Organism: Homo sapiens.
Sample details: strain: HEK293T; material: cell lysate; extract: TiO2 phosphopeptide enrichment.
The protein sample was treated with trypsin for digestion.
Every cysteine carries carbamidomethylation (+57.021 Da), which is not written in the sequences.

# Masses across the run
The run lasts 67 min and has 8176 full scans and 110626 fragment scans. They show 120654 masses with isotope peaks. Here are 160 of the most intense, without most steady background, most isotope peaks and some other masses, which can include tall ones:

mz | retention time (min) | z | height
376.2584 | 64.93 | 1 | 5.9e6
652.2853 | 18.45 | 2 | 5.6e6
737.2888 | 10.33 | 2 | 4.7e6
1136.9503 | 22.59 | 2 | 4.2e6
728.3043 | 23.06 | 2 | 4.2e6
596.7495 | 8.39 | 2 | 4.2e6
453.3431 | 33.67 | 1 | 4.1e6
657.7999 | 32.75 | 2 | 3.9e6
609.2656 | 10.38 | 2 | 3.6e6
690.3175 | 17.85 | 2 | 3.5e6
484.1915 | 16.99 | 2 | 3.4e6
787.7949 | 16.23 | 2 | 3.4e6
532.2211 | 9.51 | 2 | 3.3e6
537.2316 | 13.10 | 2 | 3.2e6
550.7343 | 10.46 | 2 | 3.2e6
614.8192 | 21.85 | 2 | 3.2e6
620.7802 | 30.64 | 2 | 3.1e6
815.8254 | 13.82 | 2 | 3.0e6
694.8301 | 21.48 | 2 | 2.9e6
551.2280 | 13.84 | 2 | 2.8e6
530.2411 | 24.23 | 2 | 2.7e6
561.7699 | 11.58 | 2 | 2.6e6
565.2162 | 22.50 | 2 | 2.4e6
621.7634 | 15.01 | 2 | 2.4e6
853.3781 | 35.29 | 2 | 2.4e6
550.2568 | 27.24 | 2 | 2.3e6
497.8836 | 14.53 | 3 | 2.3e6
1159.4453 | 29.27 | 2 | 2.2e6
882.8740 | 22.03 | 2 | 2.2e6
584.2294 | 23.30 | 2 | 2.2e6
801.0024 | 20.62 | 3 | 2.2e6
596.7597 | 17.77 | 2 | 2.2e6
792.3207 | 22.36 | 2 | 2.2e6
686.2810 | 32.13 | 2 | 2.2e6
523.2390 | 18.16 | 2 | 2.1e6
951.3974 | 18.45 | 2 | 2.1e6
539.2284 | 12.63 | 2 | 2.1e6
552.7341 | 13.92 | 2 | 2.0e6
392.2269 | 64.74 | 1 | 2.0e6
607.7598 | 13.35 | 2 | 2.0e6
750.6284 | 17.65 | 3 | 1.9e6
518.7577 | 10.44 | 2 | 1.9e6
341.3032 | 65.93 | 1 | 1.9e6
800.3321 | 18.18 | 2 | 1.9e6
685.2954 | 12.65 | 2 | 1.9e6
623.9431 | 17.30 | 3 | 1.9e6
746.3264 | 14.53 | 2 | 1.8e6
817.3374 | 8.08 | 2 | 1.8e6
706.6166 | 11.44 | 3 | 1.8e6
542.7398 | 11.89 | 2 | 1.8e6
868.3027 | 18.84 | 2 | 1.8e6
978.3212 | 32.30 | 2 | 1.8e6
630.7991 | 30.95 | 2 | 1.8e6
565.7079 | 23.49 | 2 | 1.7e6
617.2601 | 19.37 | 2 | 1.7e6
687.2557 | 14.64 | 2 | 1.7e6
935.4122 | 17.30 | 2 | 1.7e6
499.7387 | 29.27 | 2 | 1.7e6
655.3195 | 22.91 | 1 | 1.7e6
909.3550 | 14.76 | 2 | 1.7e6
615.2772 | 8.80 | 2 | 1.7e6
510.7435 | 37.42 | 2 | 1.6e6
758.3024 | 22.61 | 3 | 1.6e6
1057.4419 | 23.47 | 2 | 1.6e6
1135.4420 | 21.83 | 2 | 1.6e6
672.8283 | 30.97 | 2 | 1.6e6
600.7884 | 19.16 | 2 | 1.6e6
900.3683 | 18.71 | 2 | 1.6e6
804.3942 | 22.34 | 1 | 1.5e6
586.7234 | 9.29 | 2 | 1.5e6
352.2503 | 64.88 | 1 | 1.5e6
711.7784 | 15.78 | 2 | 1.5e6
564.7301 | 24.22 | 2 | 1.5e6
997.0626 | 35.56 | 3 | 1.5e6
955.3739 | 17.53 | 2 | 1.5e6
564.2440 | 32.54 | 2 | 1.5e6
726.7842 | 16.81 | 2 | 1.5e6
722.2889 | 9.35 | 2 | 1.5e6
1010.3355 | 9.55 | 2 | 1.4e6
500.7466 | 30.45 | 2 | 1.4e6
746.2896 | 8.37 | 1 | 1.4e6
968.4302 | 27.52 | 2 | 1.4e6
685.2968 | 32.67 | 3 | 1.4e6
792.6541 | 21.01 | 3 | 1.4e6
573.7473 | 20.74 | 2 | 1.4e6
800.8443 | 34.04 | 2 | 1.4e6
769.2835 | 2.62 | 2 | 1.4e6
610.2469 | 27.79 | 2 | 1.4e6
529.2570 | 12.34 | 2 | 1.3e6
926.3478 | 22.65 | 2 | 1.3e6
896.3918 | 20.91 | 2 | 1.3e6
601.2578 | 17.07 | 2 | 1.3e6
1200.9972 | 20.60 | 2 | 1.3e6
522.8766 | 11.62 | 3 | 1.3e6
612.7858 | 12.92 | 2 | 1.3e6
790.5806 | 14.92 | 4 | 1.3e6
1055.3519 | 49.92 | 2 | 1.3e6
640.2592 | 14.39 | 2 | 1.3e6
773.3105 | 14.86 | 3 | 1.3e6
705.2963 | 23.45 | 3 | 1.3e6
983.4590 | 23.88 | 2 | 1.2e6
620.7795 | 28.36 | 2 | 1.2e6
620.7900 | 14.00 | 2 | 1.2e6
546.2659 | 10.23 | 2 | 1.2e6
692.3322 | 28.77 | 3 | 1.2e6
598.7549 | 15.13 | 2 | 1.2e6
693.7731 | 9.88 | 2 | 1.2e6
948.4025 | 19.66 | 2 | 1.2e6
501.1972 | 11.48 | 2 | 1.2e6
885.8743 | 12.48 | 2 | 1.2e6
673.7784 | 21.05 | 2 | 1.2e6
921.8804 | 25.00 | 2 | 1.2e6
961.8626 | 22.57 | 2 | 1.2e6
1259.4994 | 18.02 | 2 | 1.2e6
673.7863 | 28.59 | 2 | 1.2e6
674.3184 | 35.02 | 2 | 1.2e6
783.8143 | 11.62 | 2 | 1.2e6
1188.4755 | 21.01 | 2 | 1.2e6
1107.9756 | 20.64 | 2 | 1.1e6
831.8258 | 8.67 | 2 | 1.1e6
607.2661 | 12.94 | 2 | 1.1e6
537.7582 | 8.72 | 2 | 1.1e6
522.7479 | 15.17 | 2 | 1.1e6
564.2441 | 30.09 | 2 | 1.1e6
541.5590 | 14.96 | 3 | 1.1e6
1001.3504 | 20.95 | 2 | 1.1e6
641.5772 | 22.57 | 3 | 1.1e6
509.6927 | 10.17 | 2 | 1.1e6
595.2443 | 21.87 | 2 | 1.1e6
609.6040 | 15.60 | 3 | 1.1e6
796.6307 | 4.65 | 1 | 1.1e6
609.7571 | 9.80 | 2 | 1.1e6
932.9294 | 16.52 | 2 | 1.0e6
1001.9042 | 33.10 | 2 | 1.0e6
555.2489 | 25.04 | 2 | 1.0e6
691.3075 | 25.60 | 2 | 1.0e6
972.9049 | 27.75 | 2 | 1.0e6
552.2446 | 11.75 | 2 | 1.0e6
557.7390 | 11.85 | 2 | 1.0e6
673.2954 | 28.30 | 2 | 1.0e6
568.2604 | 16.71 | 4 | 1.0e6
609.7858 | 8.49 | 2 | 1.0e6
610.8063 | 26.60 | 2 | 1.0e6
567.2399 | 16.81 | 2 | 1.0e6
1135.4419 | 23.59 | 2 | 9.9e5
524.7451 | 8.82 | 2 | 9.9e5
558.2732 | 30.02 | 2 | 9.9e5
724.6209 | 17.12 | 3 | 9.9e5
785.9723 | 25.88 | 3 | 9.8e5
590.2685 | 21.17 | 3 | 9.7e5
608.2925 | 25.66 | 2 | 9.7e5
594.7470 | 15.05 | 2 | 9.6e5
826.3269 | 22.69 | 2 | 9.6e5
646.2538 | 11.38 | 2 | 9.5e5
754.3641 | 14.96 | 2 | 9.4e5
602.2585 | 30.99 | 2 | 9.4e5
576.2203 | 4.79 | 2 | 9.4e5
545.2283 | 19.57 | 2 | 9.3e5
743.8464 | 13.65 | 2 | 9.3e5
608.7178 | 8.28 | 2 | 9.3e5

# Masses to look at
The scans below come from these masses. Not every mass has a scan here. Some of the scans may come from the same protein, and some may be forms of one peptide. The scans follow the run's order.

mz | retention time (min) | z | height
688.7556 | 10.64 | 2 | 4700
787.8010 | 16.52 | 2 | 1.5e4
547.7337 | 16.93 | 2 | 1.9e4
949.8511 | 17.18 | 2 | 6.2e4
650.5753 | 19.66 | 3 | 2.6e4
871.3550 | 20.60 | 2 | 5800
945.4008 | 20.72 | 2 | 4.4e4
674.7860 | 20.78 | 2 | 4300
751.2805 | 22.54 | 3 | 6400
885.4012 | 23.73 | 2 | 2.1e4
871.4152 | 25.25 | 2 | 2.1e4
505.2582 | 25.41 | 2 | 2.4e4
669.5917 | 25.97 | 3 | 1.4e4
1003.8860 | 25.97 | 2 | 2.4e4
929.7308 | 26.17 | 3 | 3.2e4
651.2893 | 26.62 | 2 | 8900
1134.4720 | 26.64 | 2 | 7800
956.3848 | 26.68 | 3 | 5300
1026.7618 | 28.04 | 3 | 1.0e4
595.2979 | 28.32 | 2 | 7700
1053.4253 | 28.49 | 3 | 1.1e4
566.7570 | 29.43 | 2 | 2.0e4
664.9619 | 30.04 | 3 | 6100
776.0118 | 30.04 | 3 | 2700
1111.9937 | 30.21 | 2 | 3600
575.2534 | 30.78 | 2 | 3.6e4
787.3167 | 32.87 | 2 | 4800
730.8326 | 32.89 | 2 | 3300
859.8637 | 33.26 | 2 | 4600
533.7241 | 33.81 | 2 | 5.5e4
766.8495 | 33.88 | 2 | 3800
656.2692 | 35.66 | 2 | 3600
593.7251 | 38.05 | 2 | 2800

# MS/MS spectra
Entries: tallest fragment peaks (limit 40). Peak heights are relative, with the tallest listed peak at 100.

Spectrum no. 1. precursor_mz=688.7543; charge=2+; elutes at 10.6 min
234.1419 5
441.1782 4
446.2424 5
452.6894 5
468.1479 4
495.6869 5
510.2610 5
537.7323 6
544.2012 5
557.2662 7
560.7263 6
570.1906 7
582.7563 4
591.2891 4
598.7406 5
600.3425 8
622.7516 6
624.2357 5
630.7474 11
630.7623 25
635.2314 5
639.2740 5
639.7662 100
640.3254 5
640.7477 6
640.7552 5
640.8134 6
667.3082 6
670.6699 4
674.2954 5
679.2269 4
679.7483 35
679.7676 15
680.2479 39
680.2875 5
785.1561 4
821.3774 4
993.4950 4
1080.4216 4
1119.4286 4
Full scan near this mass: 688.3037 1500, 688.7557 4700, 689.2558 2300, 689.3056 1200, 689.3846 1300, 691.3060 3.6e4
Peak labels: 234.1419 = y2, 510.2610 = y4, 624.2357 = y11 2+, 639.7662 = p-H3PO4 2+, 679.7483 = p-H2O 2+, 680.2479 = p-NH3 2+
Proposed peptide: EGSDHS[Phospho]SSFESK - very low; EGSDHSS[Phospho]SFESK - very low; EGSDHSSS[Phospho]FESK - very low; EGS[Phospho]DHSSSFESK - very low

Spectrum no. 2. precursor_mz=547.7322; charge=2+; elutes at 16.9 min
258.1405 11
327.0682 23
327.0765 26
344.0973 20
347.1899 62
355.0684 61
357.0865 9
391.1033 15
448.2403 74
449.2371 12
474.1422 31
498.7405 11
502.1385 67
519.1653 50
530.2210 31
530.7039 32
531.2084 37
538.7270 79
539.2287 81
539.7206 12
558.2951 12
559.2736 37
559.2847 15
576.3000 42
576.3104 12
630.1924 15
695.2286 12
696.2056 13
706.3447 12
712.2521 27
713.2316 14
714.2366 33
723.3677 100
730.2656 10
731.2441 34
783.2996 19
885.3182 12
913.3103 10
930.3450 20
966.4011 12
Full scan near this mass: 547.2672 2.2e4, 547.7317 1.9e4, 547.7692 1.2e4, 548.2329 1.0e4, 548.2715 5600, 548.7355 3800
Peak labels: 347.1899 = y3, 448.2403 = y4, 576.3000 = y5, 723.3677 = y6, 966.4011 = y7, 519.1653 = b3, 559.2736 = y5-NH3, 706.3447 = y6-NH3, 355.0684 = b2-NH3, 502.1385 = b3-NH3, 630.1924 = b4-NH3, 730.2656 = b5-H2O, 731.2441 = b5-NH3, 930.3450 = b7-H2O, 344.0973 = a2, 498.7405 = p-H3PO4 2+, 538.7270 = p-H2O 2+, 391.1033 = internal-Y[Phospho]F, 539.2287 = p-H2O 2+ 13C
Proposed peptide: QY[Phospho]FQTAEK - high

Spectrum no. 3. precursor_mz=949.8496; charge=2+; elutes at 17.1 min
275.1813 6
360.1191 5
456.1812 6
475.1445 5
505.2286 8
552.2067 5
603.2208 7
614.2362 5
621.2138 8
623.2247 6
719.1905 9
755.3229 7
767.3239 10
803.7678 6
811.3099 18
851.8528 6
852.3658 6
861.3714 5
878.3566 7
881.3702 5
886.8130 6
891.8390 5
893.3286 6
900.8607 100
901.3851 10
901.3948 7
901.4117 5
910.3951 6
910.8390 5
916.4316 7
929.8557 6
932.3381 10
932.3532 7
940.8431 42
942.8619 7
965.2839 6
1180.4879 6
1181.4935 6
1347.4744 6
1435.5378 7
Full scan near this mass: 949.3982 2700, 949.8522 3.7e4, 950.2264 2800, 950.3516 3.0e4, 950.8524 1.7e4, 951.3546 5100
Peak labels: 505.2286 = y4, 767.3239 = y6, 603.2208 = y5-NH3, 878.3566 = y7-NH3, 1181.4935 = b10-H3PO4, 803.7678 = b13-H2O 2+, 900.8607 = p-H3PO4 2+, 940.8431 = p-H2O 2+
Proposed peptide: YDGES[Phospho]DKEQFDDDQK - low

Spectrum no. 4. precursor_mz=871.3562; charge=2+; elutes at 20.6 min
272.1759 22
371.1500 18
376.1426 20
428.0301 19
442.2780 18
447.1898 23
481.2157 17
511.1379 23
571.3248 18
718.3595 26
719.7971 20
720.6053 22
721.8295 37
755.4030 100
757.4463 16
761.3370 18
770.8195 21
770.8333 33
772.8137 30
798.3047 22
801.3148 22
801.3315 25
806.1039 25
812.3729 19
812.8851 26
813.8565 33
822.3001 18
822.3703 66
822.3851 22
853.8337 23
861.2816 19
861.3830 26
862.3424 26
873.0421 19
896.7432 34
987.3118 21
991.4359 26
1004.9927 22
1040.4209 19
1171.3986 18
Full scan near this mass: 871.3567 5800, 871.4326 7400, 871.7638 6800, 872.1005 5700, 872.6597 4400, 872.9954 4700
Peak labels: 272.1759 = y2, 442.2780 = y4, 571.3248 = y5, 755.4030 = y7, 770.8195 = y16 2+, 376.1426 = b4, 447.1898 = b5, 987.3118 = b11, 1171.3986 = b13, 721.8295 = y16-H3PO4 2+, 822.3703 = p-H3PO4 2+, 862.3424 = p-H2O 2+
Proposed peptide: NSSSAGSGS[Phospho]GDPSEGLPR - low; NSSSAGS[Phospho]GSGDPSEGLPR - low

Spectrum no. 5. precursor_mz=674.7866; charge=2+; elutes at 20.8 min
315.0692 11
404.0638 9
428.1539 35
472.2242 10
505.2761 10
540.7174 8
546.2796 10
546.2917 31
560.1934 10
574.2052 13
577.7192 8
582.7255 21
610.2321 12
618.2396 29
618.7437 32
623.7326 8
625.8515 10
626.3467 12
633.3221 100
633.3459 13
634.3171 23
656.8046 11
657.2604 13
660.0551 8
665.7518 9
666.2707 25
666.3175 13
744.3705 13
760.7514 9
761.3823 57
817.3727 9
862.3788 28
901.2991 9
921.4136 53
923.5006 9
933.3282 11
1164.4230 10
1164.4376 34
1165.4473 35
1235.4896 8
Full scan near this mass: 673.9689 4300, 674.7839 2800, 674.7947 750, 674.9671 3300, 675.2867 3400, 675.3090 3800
Peak labels: 546.2917 = y4, 633.3221 = y5, 761.3823 = y6, 921.4136 = y7, 1164.4376 = y8, 582.7255 = y8 2+, 1235.4896 = y9, 618.2396 = y9 2+, 428.1539 = b3, 574.2052 = y8-NH3 2+, 666.2707 = p-NH3 2+, 618.7437 = y9 2+ 13C, 1165.4473 = y8 13C
Proposed peptide: LAY[Phospho]CQSEELR - high

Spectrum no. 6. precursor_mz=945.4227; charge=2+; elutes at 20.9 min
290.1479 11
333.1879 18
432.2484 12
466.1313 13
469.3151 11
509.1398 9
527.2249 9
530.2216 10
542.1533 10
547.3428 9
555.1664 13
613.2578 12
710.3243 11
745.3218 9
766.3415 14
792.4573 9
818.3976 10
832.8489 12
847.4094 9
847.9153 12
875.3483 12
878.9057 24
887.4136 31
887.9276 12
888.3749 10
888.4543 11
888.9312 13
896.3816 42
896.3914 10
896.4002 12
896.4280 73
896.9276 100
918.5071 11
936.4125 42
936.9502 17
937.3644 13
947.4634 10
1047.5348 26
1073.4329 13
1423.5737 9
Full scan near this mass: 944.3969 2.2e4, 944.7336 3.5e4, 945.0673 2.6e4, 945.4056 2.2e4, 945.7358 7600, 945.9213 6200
Peak labels: 333.1879 = y3, 432.2484 = y4, 918.5071 = y9, 1047.5348 = y10, 818.3976 = y16 2+, 466.1313 = b4-H2O, 530.2216 = b6-H3PO4, 745.3218 = b8-H3PO4, 896.4280 = p-H3PO4 2+, 936.4125 = p-H2O 2+, 896.9276 = p-H3PO4 2+ 13C
Proposed peptide: S[Phospho]SQTSGTNEQSSAIVSAR - low; SS[Phospho]QTSGTNEQSSAIVSAR - very low; SSQTS[Phospho]GTNEQSSAIVSAR - very low; SSQT[Phospho]SGTNEQSSAIVSAR - very low

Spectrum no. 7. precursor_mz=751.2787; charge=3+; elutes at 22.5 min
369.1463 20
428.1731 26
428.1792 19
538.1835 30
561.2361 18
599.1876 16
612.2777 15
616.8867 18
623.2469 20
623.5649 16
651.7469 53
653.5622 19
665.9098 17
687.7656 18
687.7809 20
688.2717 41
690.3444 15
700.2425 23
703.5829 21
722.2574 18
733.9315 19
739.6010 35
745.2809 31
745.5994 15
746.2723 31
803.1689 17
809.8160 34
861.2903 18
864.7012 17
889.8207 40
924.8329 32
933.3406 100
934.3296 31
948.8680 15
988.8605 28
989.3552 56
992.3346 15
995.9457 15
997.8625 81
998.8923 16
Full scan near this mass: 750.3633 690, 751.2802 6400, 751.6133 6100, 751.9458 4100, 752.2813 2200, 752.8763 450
Peak labels: 538.1835 = y6 2+, 651.7469 = y8 2+, 809.8160 = y11 2+, 889.8207 = y12 2+, 933.3406 = y13 2+, 997.8625 = y14 2+, 924.8329 = y13-NH3 2+, 988.8605 = y14-H2O 2+, 989.3552 = y14-NH3 2+, 369.1463 = b3-H2O, 861.2903 = b7-H2O, 745.2809 = p-H2O 3+, 745.5994 = p-NH3 3+
Proposed peptide: EQESCNMANIREY[Phospho]Y[Phospho]ER - fairly high

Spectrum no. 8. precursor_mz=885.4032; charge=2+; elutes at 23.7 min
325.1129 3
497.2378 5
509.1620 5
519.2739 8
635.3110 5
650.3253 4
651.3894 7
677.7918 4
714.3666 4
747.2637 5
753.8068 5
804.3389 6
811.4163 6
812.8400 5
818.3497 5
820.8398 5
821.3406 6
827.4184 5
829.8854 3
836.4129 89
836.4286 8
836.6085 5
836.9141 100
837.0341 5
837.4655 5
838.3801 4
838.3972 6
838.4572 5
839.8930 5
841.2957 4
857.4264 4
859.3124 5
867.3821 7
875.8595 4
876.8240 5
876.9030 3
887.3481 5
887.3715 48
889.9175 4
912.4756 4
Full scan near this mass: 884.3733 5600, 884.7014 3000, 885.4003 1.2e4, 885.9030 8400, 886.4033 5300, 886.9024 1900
Peak labels: 519.2739 = y5, 651.3894 = b6, 811.4163 = b7, 912.4756 = b8, 841.2957 = y8-NH3, 753.8068 = b14-H2O 2+, 836.4129 = p-H3PO4 2+, 836.9141 = p-H3PO4 2+ 13C
Proposed peptide: RGPQLVCTGS[Phospho]DDGTVK - fairly high

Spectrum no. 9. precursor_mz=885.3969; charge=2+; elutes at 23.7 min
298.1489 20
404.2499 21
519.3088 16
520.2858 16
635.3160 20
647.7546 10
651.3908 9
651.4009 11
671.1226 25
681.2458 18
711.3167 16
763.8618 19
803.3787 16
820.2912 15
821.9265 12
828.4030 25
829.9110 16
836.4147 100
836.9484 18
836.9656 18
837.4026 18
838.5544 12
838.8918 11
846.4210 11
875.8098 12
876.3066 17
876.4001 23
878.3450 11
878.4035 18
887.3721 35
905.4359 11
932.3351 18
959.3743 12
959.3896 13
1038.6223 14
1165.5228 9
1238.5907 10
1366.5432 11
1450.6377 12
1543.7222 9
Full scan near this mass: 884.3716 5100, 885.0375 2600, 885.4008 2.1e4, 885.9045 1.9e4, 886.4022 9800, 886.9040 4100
Peak labels: 404.2499 = y4, 959.3743 = y9, 651.3908 = b6, 1366.5432 = b12, 836.4147 = p-H3PO4 2+, 876.4001 = p-H2O 2+
Proposed peptide: RGPQLVCTGS[Phospho]DDGTVK - very low; RGPQLVCT[Phospho]GSDDGTVK - very low

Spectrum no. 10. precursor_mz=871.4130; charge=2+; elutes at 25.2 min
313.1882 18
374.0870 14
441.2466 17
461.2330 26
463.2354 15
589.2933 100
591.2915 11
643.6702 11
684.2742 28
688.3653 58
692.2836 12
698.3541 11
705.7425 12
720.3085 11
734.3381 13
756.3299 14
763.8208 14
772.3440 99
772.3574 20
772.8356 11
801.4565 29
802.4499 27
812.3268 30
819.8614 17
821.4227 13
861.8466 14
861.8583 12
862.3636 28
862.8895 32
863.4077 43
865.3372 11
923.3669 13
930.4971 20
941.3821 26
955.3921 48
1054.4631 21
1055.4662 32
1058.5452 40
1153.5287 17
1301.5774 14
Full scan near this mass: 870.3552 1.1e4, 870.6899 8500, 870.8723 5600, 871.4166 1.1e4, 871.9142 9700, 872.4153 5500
Peak labels: 461.2330 = y4, 589.2933 = y5, 688.3653 = y6, 801.4565 = y7, 930.4971 = y8, 1058.5452 = y9, 1301.5774 = y10, 772.3440 = y12 2+, 313.1882 = b3, 441.2466 = b4, 684.2742 = b5, 812.3268 = b6, 941.3821 = b7, 1054.4631 = b8, 1153.5287 = b9, 763.8208 = y12-NH3 2+, 923.3669 = b7-H2O, 862.8895 = p-NH3 2+
Proposed peptide: VVNQY[Phospho]QELVQNEAK - high

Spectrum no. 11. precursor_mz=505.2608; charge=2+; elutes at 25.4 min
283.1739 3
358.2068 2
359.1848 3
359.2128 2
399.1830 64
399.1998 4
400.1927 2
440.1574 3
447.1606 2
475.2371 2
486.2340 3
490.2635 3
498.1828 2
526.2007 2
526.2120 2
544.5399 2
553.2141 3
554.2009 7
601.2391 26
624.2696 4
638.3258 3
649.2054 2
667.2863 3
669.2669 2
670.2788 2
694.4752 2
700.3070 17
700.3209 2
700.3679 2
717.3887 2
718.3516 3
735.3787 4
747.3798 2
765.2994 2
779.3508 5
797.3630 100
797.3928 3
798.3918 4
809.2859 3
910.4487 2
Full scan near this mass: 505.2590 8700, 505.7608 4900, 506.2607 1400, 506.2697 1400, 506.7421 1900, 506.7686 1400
Peak labels: 358.2068 = y4, 601.2391 = y5, 700.3070 = y6, 797.3630 = y7, 399.1830 = y7 2+, 910.4487 = y8, 440.1574 = internal-PVY[Phospho], 554.2009 = internal-PVY[Phospho]GG
Proposed peptide: VLPVY[Phospho]GGPK - high

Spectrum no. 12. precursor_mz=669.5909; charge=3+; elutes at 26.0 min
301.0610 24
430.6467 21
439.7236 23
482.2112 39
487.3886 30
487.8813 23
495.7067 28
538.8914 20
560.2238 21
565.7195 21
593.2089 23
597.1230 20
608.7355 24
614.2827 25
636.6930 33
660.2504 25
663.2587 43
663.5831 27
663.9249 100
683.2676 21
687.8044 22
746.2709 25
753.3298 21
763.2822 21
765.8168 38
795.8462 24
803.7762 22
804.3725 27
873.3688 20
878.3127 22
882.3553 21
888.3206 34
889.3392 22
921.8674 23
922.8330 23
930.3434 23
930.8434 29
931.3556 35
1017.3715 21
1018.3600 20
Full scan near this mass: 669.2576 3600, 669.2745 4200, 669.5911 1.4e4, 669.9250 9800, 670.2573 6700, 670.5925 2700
Peak labels: 888.3206 = y6, 1017.3715 = y7, 565.7195 = y8 2+, 930.3434 = y13 2+, 763.2822 = b5, 495.7067 = b7 2+, 560.2238 = b8 2+, 803.7762 = b11 2+, 878.3127 = y12-NH3 2+, 430.6467 = b6-NH3 2+, 608.7355 = b9-H2O 2+, 663.5831 = p-H2O 3+, 663.9249 = p-NH3 3+, 930.8434 = y13 2+ 13C
Proposed peptide: FSY[Phospho]RENLEDEY[Phospho]EPR - fairly high

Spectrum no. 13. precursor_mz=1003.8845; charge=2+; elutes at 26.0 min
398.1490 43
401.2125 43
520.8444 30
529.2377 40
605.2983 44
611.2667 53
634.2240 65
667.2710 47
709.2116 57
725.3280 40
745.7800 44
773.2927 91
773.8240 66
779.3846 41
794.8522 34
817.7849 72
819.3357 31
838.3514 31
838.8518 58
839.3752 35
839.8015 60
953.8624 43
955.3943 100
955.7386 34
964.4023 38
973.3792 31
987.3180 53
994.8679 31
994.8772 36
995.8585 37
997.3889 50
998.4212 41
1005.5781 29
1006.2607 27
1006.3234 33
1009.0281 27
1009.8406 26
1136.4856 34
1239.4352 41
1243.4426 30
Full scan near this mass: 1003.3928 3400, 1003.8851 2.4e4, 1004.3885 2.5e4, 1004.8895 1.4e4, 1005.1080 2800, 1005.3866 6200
Peak labels: 401.2125 = y3, 773.2927 = y5, 838.3514 = y12-NH3 2+, 973.3792 = b7-NH3, 1136.4856 = b9-H3PO4, 994.8772 = p-H2O 2+, 838.8518 = y12-NH3 2+ 13C
Proposed peptide: FS[Phospho]YRENLEDEY[Phospho]EPR - low

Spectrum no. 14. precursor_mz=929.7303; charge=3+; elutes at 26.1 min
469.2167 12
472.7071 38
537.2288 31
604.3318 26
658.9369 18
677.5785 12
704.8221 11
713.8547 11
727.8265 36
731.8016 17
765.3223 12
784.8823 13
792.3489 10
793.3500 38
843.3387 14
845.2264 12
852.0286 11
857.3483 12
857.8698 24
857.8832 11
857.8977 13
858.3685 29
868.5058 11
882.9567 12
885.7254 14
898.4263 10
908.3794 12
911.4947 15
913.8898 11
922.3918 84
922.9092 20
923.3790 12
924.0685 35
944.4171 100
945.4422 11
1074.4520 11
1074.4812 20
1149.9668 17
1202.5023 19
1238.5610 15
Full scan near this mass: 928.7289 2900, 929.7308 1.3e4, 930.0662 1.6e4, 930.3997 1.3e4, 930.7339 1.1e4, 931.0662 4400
Peak labels: 604.3318 = y5, 944.4171 = y7, 472.7071 = y7 2+, 537.2288 = y8 2+, 1202.5023 = y9, 731.8016 = y11 2+, 1238.5610 = b11, 727.8265 = b13 2+, 793.3500 = b14 2+, 857.8698 = b15 2+, 922.3918 = b16 2+, 858.3685 = b15 2+ 13C
Proposed peptide: LPQQDHTTTTDSEMEEPY[Phospho]LQESK - fairly high

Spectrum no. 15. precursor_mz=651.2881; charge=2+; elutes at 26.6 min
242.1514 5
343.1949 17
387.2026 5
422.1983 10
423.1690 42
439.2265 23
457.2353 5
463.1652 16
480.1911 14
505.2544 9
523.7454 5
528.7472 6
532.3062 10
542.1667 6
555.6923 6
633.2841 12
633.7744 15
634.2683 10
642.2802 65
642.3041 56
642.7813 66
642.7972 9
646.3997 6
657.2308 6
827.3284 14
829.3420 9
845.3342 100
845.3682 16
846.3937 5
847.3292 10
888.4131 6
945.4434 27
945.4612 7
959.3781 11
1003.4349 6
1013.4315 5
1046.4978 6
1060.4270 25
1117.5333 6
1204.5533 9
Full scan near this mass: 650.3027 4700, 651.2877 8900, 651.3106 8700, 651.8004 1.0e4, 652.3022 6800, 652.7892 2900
Peak labels: 505.2544 = y4, 845.3342 = y6, 423.1690 = y6 2+, 959.3781 = y7, 480.1911 = y7 2+, 1060.4270 = y8, 242.1514 = b2, 343.1949 = b3, 457.2353 = b4, 827.3284 = y6-H2O, 439.2265 = b4-H2O, 642.2802 = p-H2O 2+, 642.7813 = p-NH3 2+
Proposed peptide: QLTNPY[Phospho]GSWR - fairly high

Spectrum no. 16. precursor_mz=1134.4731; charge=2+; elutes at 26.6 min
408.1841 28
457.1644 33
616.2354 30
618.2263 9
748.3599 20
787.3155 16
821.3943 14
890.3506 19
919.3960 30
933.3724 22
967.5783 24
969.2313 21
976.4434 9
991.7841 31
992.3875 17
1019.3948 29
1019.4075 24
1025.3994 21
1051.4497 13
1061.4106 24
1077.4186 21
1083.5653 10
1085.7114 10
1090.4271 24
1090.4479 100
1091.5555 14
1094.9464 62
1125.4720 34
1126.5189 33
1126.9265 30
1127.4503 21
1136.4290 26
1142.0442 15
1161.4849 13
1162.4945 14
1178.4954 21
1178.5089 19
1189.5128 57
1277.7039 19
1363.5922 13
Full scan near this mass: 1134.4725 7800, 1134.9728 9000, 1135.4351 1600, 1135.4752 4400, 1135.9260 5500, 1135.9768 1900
Peak labels: 1019.4075 = y9, 1090.4479 = y10, 1189.5128 = y11, 919.3960 = y18 2+, 616.2354 = b5, 992.3875 = b9, 1178.4954 = b11, 1061.4106 = b10-H2O, 1125.4720 = p-H2O 2+
Proposed peptide: DWENASTTSSVASGTEY[Phospho]TGPK - fairly high

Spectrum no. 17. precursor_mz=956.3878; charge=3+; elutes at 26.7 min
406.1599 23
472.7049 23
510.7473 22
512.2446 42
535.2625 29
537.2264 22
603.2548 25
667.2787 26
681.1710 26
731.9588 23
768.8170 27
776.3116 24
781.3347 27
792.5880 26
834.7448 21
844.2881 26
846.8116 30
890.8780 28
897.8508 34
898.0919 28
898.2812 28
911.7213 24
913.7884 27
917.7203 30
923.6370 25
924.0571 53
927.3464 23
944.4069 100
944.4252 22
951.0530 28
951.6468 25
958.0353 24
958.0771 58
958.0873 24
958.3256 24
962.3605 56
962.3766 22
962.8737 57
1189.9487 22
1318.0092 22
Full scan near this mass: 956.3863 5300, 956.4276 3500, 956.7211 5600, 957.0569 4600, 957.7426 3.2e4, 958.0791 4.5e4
Peak labels: 944.4069 = y7, 472.7049 = y7 2+, 537.2264 = y8 2+, 667.2787 = y10 2+, 897.8508 = b15 2+, 962.3766 = b16 2+
Proposed peptide: LPQQDHTTTTDS[Phospho]EMEEPY[Phospho]LQESK - very low; LPQQDHT[Phospho]TTTDSEMEEPY[Phospho]LQESK - very low; LPQQDHTT[Phospho]TTDSEMEEPY[Phospho]LQESK - very low; LPQQDHTTTT[Phospho]DSEMEEPY[Phospho]LQESK - very low

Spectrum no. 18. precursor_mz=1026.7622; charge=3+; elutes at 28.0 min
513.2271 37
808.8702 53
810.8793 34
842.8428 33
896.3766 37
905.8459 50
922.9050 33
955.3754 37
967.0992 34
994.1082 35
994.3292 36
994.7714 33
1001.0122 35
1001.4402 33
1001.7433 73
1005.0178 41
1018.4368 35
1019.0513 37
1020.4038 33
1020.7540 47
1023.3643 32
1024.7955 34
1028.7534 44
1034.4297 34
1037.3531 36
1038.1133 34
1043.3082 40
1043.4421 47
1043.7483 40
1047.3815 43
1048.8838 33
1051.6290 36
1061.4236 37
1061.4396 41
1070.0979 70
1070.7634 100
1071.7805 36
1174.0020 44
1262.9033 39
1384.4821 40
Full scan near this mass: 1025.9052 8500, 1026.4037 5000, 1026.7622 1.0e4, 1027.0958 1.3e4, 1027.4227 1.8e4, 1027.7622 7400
Peak labels: 955.3754 = y8, 896.3766 = y18-H3PO4 2+, 994.1082 = p-H3PO4 3+, 1020.7540 = p-H2O 3+
Proposed peptide: LSHEDDHILEDAGSSDISSDAACT[Phospho]NPNK - low

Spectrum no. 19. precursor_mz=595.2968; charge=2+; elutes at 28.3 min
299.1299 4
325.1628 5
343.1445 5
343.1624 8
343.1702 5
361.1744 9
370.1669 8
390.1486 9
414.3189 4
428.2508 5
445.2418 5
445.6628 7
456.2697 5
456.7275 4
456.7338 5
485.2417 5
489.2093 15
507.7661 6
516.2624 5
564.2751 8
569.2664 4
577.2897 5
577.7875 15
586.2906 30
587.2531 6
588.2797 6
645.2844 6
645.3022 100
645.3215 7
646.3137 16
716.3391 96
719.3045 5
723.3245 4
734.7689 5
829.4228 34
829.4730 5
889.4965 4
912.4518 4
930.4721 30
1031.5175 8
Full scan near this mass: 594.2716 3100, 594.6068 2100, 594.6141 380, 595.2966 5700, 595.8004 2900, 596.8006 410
Peak labels: 489.2093 = y3, 588.2797 = y4, 645.3022 = y5, 716.3391 = y6, 829.4228 = y7, 930.4721 = y8, 1031.5175 = y9, 516.2624 = y9 2+, 361.1744 = b4, 912.4518 = y8-H2O, 456.7338 = y8-H2O 2+, 343.1624 = b4-H2O, 586.2906 = p-H2O 2+
Proposed peptide: TGTTIAGVVY[Phospho]K - high

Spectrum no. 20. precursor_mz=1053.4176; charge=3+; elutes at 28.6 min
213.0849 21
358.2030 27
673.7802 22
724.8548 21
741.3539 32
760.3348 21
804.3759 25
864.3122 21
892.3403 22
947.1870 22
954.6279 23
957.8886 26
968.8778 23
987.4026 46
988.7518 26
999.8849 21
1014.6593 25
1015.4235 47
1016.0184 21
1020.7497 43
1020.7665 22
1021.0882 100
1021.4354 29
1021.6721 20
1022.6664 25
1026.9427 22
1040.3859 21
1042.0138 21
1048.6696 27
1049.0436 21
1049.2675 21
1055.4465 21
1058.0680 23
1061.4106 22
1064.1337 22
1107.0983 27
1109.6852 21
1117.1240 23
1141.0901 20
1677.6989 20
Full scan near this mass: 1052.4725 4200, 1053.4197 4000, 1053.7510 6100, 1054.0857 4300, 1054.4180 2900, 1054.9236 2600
Peak labels: 358.2030 = y3, 804.3759 = y7, 760.3348 = b14 2+, 957.8886 = b17 2+, 892.3403 = b16-H2O 2+, 1020.7497 = p-H3PO4 3+, 1021.0882 = p-H3PO4 3+ 13C
Proposed peptide: LSHEDDHILEDAGSS[Phospho]DISS[Phospho]DAACTNPNK - very low; LSHEDDHILEDAGSS[Phospho]DIS[Phospho]SDAACTNPNK - very low; LSHEDDHILEDAGSSDIS[Phospho]S[Phospho]DAACTNPNK - very low; LS[Phospho]HEDDHILEDAGS[Phospho]SDISSDAACTNPNK - very low

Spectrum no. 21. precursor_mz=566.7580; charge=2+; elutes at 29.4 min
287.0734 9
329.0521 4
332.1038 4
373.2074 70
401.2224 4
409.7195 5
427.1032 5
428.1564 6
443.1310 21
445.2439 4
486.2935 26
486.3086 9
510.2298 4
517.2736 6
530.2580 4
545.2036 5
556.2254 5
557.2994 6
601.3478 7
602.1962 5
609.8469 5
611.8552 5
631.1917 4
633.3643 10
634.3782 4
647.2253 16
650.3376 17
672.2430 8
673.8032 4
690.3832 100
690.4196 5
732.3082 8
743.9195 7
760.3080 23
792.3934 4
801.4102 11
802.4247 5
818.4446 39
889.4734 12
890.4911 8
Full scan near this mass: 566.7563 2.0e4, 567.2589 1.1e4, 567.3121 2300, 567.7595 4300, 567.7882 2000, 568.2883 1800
Peak labels: 373.2074 = y3, 486.2935 = y4, 633.3643 = y5, 690.3832 = y6, 818.4446 = y7, 409.7195 = y7 2+, 889.4734 = y8, 445.2439 = y8 2+, 443.1310 = b3, 647.2253 = b5, 760.3080 = b6, 801.4102 = y7-NH3, 287.0734 = a2, 732.3082 = a6
Proposed peptide: Y[Phospho]AQGFLPEK - high

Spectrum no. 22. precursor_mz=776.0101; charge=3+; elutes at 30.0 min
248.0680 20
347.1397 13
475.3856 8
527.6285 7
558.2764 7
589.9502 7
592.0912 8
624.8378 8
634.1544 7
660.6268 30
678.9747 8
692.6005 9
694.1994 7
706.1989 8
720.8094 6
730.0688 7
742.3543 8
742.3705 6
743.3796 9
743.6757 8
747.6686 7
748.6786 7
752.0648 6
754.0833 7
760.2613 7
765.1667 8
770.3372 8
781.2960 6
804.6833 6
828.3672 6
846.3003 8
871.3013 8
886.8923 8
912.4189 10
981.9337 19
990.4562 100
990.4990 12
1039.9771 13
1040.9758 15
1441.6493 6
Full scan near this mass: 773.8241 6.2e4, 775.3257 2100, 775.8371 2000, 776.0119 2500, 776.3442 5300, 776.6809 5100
Peak labels: 720.8094 = y11 2+, 828.3672 = y13 2+, 990.4562 = y16 2+, 1039.9771 = y17 2+, 248.0680 = b2, 347.1397 = b3, 981.9337 = y16-NH3 2+, 770.3372 = p-NH3 3+
Proposed peptide: SCVPLNTNELNSNENIHY[Phospho]K - low; SCVPLNTNELNS[Phospho]NENIHYK - very low

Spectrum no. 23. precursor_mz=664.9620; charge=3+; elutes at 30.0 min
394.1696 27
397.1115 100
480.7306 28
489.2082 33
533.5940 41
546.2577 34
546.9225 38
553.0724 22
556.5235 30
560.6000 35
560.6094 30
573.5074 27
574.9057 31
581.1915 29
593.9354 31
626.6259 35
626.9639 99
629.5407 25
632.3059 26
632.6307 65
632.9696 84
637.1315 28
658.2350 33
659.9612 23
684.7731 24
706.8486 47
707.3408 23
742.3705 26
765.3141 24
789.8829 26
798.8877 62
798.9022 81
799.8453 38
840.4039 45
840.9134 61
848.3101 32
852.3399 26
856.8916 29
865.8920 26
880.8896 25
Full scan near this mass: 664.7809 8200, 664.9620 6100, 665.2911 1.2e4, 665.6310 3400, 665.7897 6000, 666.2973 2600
Peak labels: 394.1696 = y6 2+, 706.8486 = y12 2+, 798.8877 = y14 2+, 397.1115 = b3, 581.1915 = b5, 789.8829 = y14-H2O 2+, 840.4039 = y15-H3PO4 2+, 880.8896 = y15-NH3 2+, 848.3101 = b8-H2O, 632.3059 = p-H3PO4 3+
Proposed peptide: SQT[Phospho]PSPSTLNIDHMEQK - low; SQTPS[Phospho]PSTLNIDHMEQK - very low; S[Phospho]QTPSPSTLNIDHMEQK - very low

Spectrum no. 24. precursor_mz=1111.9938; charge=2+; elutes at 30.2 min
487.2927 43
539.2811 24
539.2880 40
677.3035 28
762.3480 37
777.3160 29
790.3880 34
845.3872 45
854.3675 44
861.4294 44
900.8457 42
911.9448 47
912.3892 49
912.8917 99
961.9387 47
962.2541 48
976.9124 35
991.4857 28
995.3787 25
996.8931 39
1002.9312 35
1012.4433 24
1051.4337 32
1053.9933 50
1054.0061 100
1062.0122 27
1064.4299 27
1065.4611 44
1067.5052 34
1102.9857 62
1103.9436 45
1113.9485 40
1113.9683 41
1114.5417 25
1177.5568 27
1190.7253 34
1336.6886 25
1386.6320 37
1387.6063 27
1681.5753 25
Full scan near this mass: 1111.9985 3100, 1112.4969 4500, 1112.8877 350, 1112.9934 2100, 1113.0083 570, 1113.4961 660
Peak labels: 677.3035 = y7, 790.3880 = y8, 861.4294 = y9, 1386.6320 = y15, 777.3160 = y16 2+, 854.3675 = y18-H2O 2+, 1002.9312 = y21-H2O 2+, 1102.9857 = p-H2O 2+
Proposed peptide: SLAEPATS[Phospho]PGGNAEALATEGGDK - very low; S[Phospho]LAEPATSPGGNAEALATEGGDK - very low

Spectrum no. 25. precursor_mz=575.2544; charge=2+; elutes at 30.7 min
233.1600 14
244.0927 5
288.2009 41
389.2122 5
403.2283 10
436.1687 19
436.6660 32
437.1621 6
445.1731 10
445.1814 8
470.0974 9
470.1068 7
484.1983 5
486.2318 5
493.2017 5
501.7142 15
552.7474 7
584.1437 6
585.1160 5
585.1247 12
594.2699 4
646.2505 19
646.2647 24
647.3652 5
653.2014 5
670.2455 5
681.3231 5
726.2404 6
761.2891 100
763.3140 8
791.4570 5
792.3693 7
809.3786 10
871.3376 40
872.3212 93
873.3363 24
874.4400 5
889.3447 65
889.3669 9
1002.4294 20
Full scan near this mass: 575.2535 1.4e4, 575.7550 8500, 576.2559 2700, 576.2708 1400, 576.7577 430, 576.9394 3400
Peak labels: 288.2009 = y2, 403.2283 = y3, 646.2647 = y4, 761.2891 = y5, 889.3447 = y6, 445.1731 = y6 2+, 1002.4294 = y7, 501.7142 = y7 2+, 389.2122 = b3, 871.3376 = y6-H2O, 872.3212 = y6-NH3, 436.1687 = y6-H2O 2+, 436.6660 = y6-NH3 2+, 493.2017 = y7-NH3 2+, 486.2318 = b4-H2O, 244.0927 = internal-QD
Proposed peptide: FLQDY[Phospho]DIR - high

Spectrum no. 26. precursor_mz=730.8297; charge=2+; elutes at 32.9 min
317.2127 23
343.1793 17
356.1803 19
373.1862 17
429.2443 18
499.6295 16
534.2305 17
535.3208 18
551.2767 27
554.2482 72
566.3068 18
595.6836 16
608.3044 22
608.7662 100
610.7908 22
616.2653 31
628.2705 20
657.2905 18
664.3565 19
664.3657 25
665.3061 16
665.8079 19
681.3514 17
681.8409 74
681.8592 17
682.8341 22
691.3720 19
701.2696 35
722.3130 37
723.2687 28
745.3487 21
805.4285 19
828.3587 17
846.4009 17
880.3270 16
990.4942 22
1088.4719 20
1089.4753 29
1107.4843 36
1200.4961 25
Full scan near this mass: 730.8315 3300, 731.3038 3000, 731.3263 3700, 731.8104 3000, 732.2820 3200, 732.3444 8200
Peak labels: 317.2127 = y3, 535.3208 = y5, 664.3657 = y6, 1088.4719 = y10, 608.7662 = y11 2+, 665.3061 = y12 2+, 373.1862 = b3, 990.4942 = y10-H3PO4, 628.2705 = b6-H3PO4, 828.3587 = b8-H3PO4, 681.8409 = p-H3PO4 2+, 722.3130 = p-NH3 2+, 665.8079 = y12 2+ 13C
Proposed peptide: MLQGES[Phospho]AEAFVAK - high

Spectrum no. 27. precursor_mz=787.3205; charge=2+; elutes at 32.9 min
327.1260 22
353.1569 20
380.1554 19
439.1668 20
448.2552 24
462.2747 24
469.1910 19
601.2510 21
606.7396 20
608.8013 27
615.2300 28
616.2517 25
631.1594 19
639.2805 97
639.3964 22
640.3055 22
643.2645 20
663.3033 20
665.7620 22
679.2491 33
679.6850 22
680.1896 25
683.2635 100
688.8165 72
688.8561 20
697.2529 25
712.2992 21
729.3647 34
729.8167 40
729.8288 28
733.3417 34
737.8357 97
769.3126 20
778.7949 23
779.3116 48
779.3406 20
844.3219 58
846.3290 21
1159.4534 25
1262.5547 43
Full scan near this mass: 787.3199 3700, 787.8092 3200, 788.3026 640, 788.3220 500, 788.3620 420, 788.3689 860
Peak labels: 439.1668 = y3, 697.2529 = y5, 844.3219 = y6, 1159.4534 = y8, 679.2491 = y5-H2O, 606.7396 = y9-H2O 2+, 327.1260 = b3-NH3, 712.2992 = b6-H2O, 778.7949 = p-NH3 2+
Proposed peptide: QNTAWEFEES[Phospho]PR - fairly high

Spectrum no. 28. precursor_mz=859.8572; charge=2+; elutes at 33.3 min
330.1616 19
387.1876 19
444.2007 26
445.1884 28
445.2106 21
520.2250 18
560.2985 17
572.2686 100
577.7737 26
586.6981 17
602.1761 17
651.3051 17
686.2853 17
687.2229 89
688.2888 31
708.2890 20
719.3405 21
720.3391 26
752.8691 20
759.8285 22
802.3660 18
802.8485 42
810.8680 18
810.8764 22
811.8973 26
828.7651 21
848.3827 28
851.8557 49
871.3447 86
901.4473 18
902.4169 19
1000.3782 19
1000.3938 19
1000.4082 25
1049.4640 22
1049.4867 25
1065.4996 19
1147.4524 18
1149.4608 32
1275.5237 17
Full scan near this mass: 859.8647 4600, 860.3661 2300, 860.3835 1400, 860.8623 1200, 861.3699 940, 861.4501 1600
Peak labels: 520.2250 = y4, 687.2229 = y5, 871.3447 = y7, 1000.3938 = y8, 1147.4524 = y9, 1275.5237 = y10, 444.2007 = b4, 572.2686 = b5, 719.3405 = b6, 848.3827 = b7, 387.1876 = y3-H2O, 902.4169 = y8-H3PO4, 1049.4867 = y9-H3PO4, 686.2853 = y11-NH3 2+, 810.8764 = p-H3PO4 2+
Proposed peptide: DSQLQFEAIS[Phospho]DEEK - fairly high

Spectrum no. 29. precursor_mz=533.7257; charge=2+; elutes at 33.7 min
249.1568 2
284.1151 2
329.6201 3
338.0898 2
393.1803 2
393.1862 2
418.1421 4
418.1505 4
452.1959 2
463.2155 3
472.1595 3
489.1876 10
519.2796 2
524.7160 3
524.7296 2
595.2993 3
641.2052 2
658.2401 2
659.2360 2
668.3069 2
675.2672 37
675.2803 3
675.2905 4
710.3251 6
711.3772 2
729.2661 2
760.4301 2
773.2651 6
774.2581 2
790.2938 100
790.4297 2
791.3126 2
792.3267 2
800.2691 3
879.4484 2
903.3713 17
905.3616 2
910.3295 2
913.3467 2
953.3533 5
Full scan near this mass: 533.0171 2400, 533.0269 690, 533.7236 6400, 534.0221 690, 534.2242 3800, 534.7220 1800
Peak labels: 418.1505 = y2, 489.1876 = y3, 675.2672 = y4, 790.2938 = y5, 903.3713 = y6, 452.1959 = y6 2+, 472.1595 = y3-NH3, 658.2401 = y4-NH3, 329.6201 = y4-NH3 2+, 773.2651 = y5-NH3, 524.7160 = p-H2O 2+
Proposed peptide: YLDWAY[Phospho]R - high

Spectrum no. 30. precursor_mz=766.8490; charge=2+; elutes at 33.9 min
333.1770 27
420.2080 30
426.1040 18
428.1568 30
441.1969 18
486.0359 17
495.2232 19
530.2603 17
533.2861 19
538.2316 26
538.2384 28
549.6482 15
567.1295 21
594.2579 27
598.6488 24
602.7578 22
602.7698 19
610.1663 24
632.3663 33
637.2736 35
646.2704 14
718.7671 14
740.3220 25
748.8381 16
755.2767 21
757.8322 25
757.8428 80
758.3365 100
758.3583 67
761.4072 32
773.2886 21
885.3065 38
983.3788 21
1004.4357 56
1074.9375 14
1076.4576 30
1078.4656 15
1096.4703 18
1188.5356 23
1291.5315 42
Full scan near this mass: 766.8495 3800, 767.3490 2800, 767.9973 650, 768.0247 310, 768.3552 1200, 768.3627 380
Peak labels: 420.2080 = y4, 533.2861 = y5, 538.2384 = y9 2+, 602.7578 = y10 2+, 1291.5315 = y11, 646.2704 = y11 2+, 594.2579 = y10-NH3 2+, 637.2736 = y11-H2O 2+, 441.1969 = b4-NH3, 983.3788 = b8-NH3, 1096.4703 = b9-NH3, 757.8428 = p-H2O 2+, 758.3365 = p-NH3 2+
Proposed peptide: QLSEY[Phospho]EGILDASK - fairly high

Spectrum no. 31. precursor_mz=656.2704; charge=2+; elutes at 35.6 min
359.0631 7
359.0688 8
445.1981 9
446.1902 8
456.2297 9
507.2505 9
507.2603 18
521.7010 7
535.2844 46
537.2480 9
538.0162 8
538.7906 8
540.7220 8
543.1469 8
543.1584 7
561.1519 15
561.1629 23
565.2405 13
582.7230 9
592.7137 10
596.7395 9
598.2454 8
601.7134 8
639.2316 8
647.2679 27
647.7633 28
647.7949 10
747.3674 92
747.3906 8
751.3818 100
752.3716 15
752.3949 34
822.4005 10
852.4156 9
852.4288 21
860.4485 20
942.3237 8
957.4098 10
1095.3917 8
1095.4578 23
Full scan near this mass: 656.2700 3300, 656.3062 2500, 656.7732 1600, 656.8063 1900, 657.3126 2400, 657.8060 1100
Peak labels: 507.2603 = y4, 751.3818 = y6, 852.4288 = y7, 1095.4578 = y8, 561.1629 = b4, 596.7395 = y9-H2O 2+, 543.1469 = b4-H2O, 647.2679 = p-H2O 2+, 647.7633 = p-NH3 2+
Proposed peptide: TDY[Phospho]TPFSCLK - fairly high

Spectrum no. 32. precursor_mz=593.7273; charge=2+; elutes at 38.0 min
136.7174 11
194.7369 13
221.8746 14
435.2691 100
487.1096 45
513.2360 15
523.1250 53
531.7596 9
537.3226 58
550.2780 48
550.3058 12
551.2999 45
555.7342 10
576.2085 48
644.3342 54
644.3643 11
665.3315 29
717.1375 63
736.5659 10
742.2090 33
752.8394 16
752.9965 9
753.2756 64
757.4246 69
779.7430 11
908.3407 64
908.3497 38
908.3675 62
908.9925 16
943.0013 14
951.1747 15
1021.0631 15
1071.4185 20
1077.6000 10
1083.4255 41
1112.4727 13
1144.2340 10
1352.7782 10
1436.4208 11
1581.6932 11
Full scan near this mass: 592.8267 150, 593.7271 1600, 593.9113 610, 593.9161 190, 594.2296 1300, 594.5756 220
Peak labels: 435.2691 = y3, 550.3058 = y4, 665.3315 = y5, 908.3497 = y6, 1071.4185 = y7
Proposed peptide: DYY[Phospho]DDLFR - high

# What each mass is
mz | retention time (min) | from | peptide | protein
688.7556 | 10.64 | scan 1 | EGSDHS[Phospho]SSFESK (site uncertain) | PHF3
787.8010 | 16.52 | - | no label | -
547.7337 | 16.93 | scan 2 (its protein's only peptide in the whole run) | QY[Phospho]FQTAEK | MRE11 (rests on one peptide)
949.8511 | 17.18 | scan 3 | YDGES[Phospho]DKEQFDDDQK (uncertain) | CAMSAP2, if the peptide is right
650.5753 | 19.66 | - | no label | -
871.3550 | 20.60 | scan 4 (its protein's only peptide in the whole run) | NSSSAGSGS[Phospho]GDPSEGLPR (site uncertain) | DCAF11 (rests on one peptide)
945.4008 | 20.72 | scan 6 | S[Phospho]SQTSGTNEQSSAIVSAR (site uncertain) | USO1
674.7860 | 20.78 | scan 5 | LAY[Phospho]CQSEELR | PRIM2
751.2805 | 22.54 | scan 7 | EQESCNMANIREY[Phospho]Y[Phospho]ER | UTP6
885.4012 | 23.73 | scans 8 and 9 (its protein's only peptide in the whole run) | RGPQLVCTGS[Phospho]DDGTVK | SNRNP40 (rests on one peptide)
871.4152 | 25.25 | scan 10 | VVNQY[Phospho]QELVQNEAK | SUPT20H
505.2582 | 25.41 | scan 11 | VLPVY[Phospho]GGPK | SCAF8
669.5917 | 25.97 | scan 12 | FSY[Phospho]RENLEDEY[Phospho]EPR | PRIM2
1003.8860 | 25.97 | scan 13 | FS[Phospho]YRENLEDEY[Phospho]EPR (uncertain) | PRIM2, if the peptide is right
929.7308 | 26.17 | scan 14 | LPQQDHTTTTDSEMEEPY[Phospho]LQESK | PHC2
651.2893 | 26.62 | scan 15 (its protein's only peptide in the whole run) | QLTNPY[Phospho]GSWR | MRPL45 (rests on one peptide)
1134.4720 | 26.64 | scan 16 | DWENASTTSSVASGTEY[Phospho]TGPK | CAMSAP2
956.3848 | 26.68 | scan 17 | LPQQDHTTTTDS[Phospho]EMEEPY[Phospho]LQESK (only a guess) | PHC2, if the peptide is right
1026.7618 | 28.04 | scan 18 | LSHEDDHILEDAGSSDISSDAACT[Phospho]NPNK (only a guess) | PHF3, if the peptide is right
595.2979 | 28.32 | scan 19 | TGTTIAGVVY[Phospho]K | PSMB7
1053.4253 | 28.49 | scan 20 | LSHEDDHILEDAGSS[Phospho]DISS[Phospho]DAACTNPNK (only a guess) | PHF3, if the peptide is right
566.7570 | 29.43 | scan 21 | Y[Phospho]AQGFLPEK | PHC2
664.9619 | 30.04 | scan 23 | SQT[Phospho]PSPSTLNIDHMEQK (site uncertain) | RALGAPA1
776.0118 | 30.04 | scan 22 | SCVPLNTNELNSNENIHY[Phospho]K (uncertain) | CAMSAP2, if the peptide is right
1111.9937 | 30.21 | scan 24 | SLAEPATS[Phospho]PGGNAEALATEGGDK (only a guess) | ZBTB17, if the peptide is right
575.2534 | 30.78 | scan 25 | FLQDY[Phospho]DIR | CAMSAP2
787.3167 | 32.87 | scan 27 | QNTAWEFEES[Phospho]PR | TNRC6C
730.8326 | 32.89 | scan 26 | MLQGES[Phospho]AEAFVAK | UTP6
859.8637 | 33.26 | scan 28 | DSQLQFEAIS[Phospho]DEEK | PRIM2
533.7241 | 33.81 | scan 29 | YLDWAY[Phospho]R | UTP6
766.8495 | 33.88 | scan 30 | QLSEY[Phospho]EGILDASK | SSH1
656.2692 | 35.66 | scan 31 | TDY[Phospho]TPFSCLK | PRIM2
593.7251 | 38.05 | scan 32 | DYY[Phospho]DDLFR | RLF

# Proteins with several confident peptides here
- Scans 5, 12, 28 and 31: 4 peptides of DNA primase large subunit (PRIM2, P49643). These scans cover residues 83-96, 108-117, 146-159 and 360-369 of its 509 residues. Scan 13 may belong here too.
- Scans 7, 26 and 29: 3 peptides of U3 small nucleolar RNA-associated protein 6 homolog (UTP6, Q9NYH9). These scans cover residues 480-486, 520-535 and 576-588 of its 597 residues.
- Scans 14 and 21: 2 peptides of Polyhomeotic-like protein 2 (PHC2, Q8IXK0). These scans cover residues 601-632 of its 858 residues. Scan 17 may belong here too.
- Scans 16 and 25: 2 peptides of Calmodulin-regulated spectrin-associated protein 2 (CAMSAP2, Q08AD1). These scans cover residues 657-664 and 1331-1351 of its 1489 residues. Scans 3 and 22 may belong here too.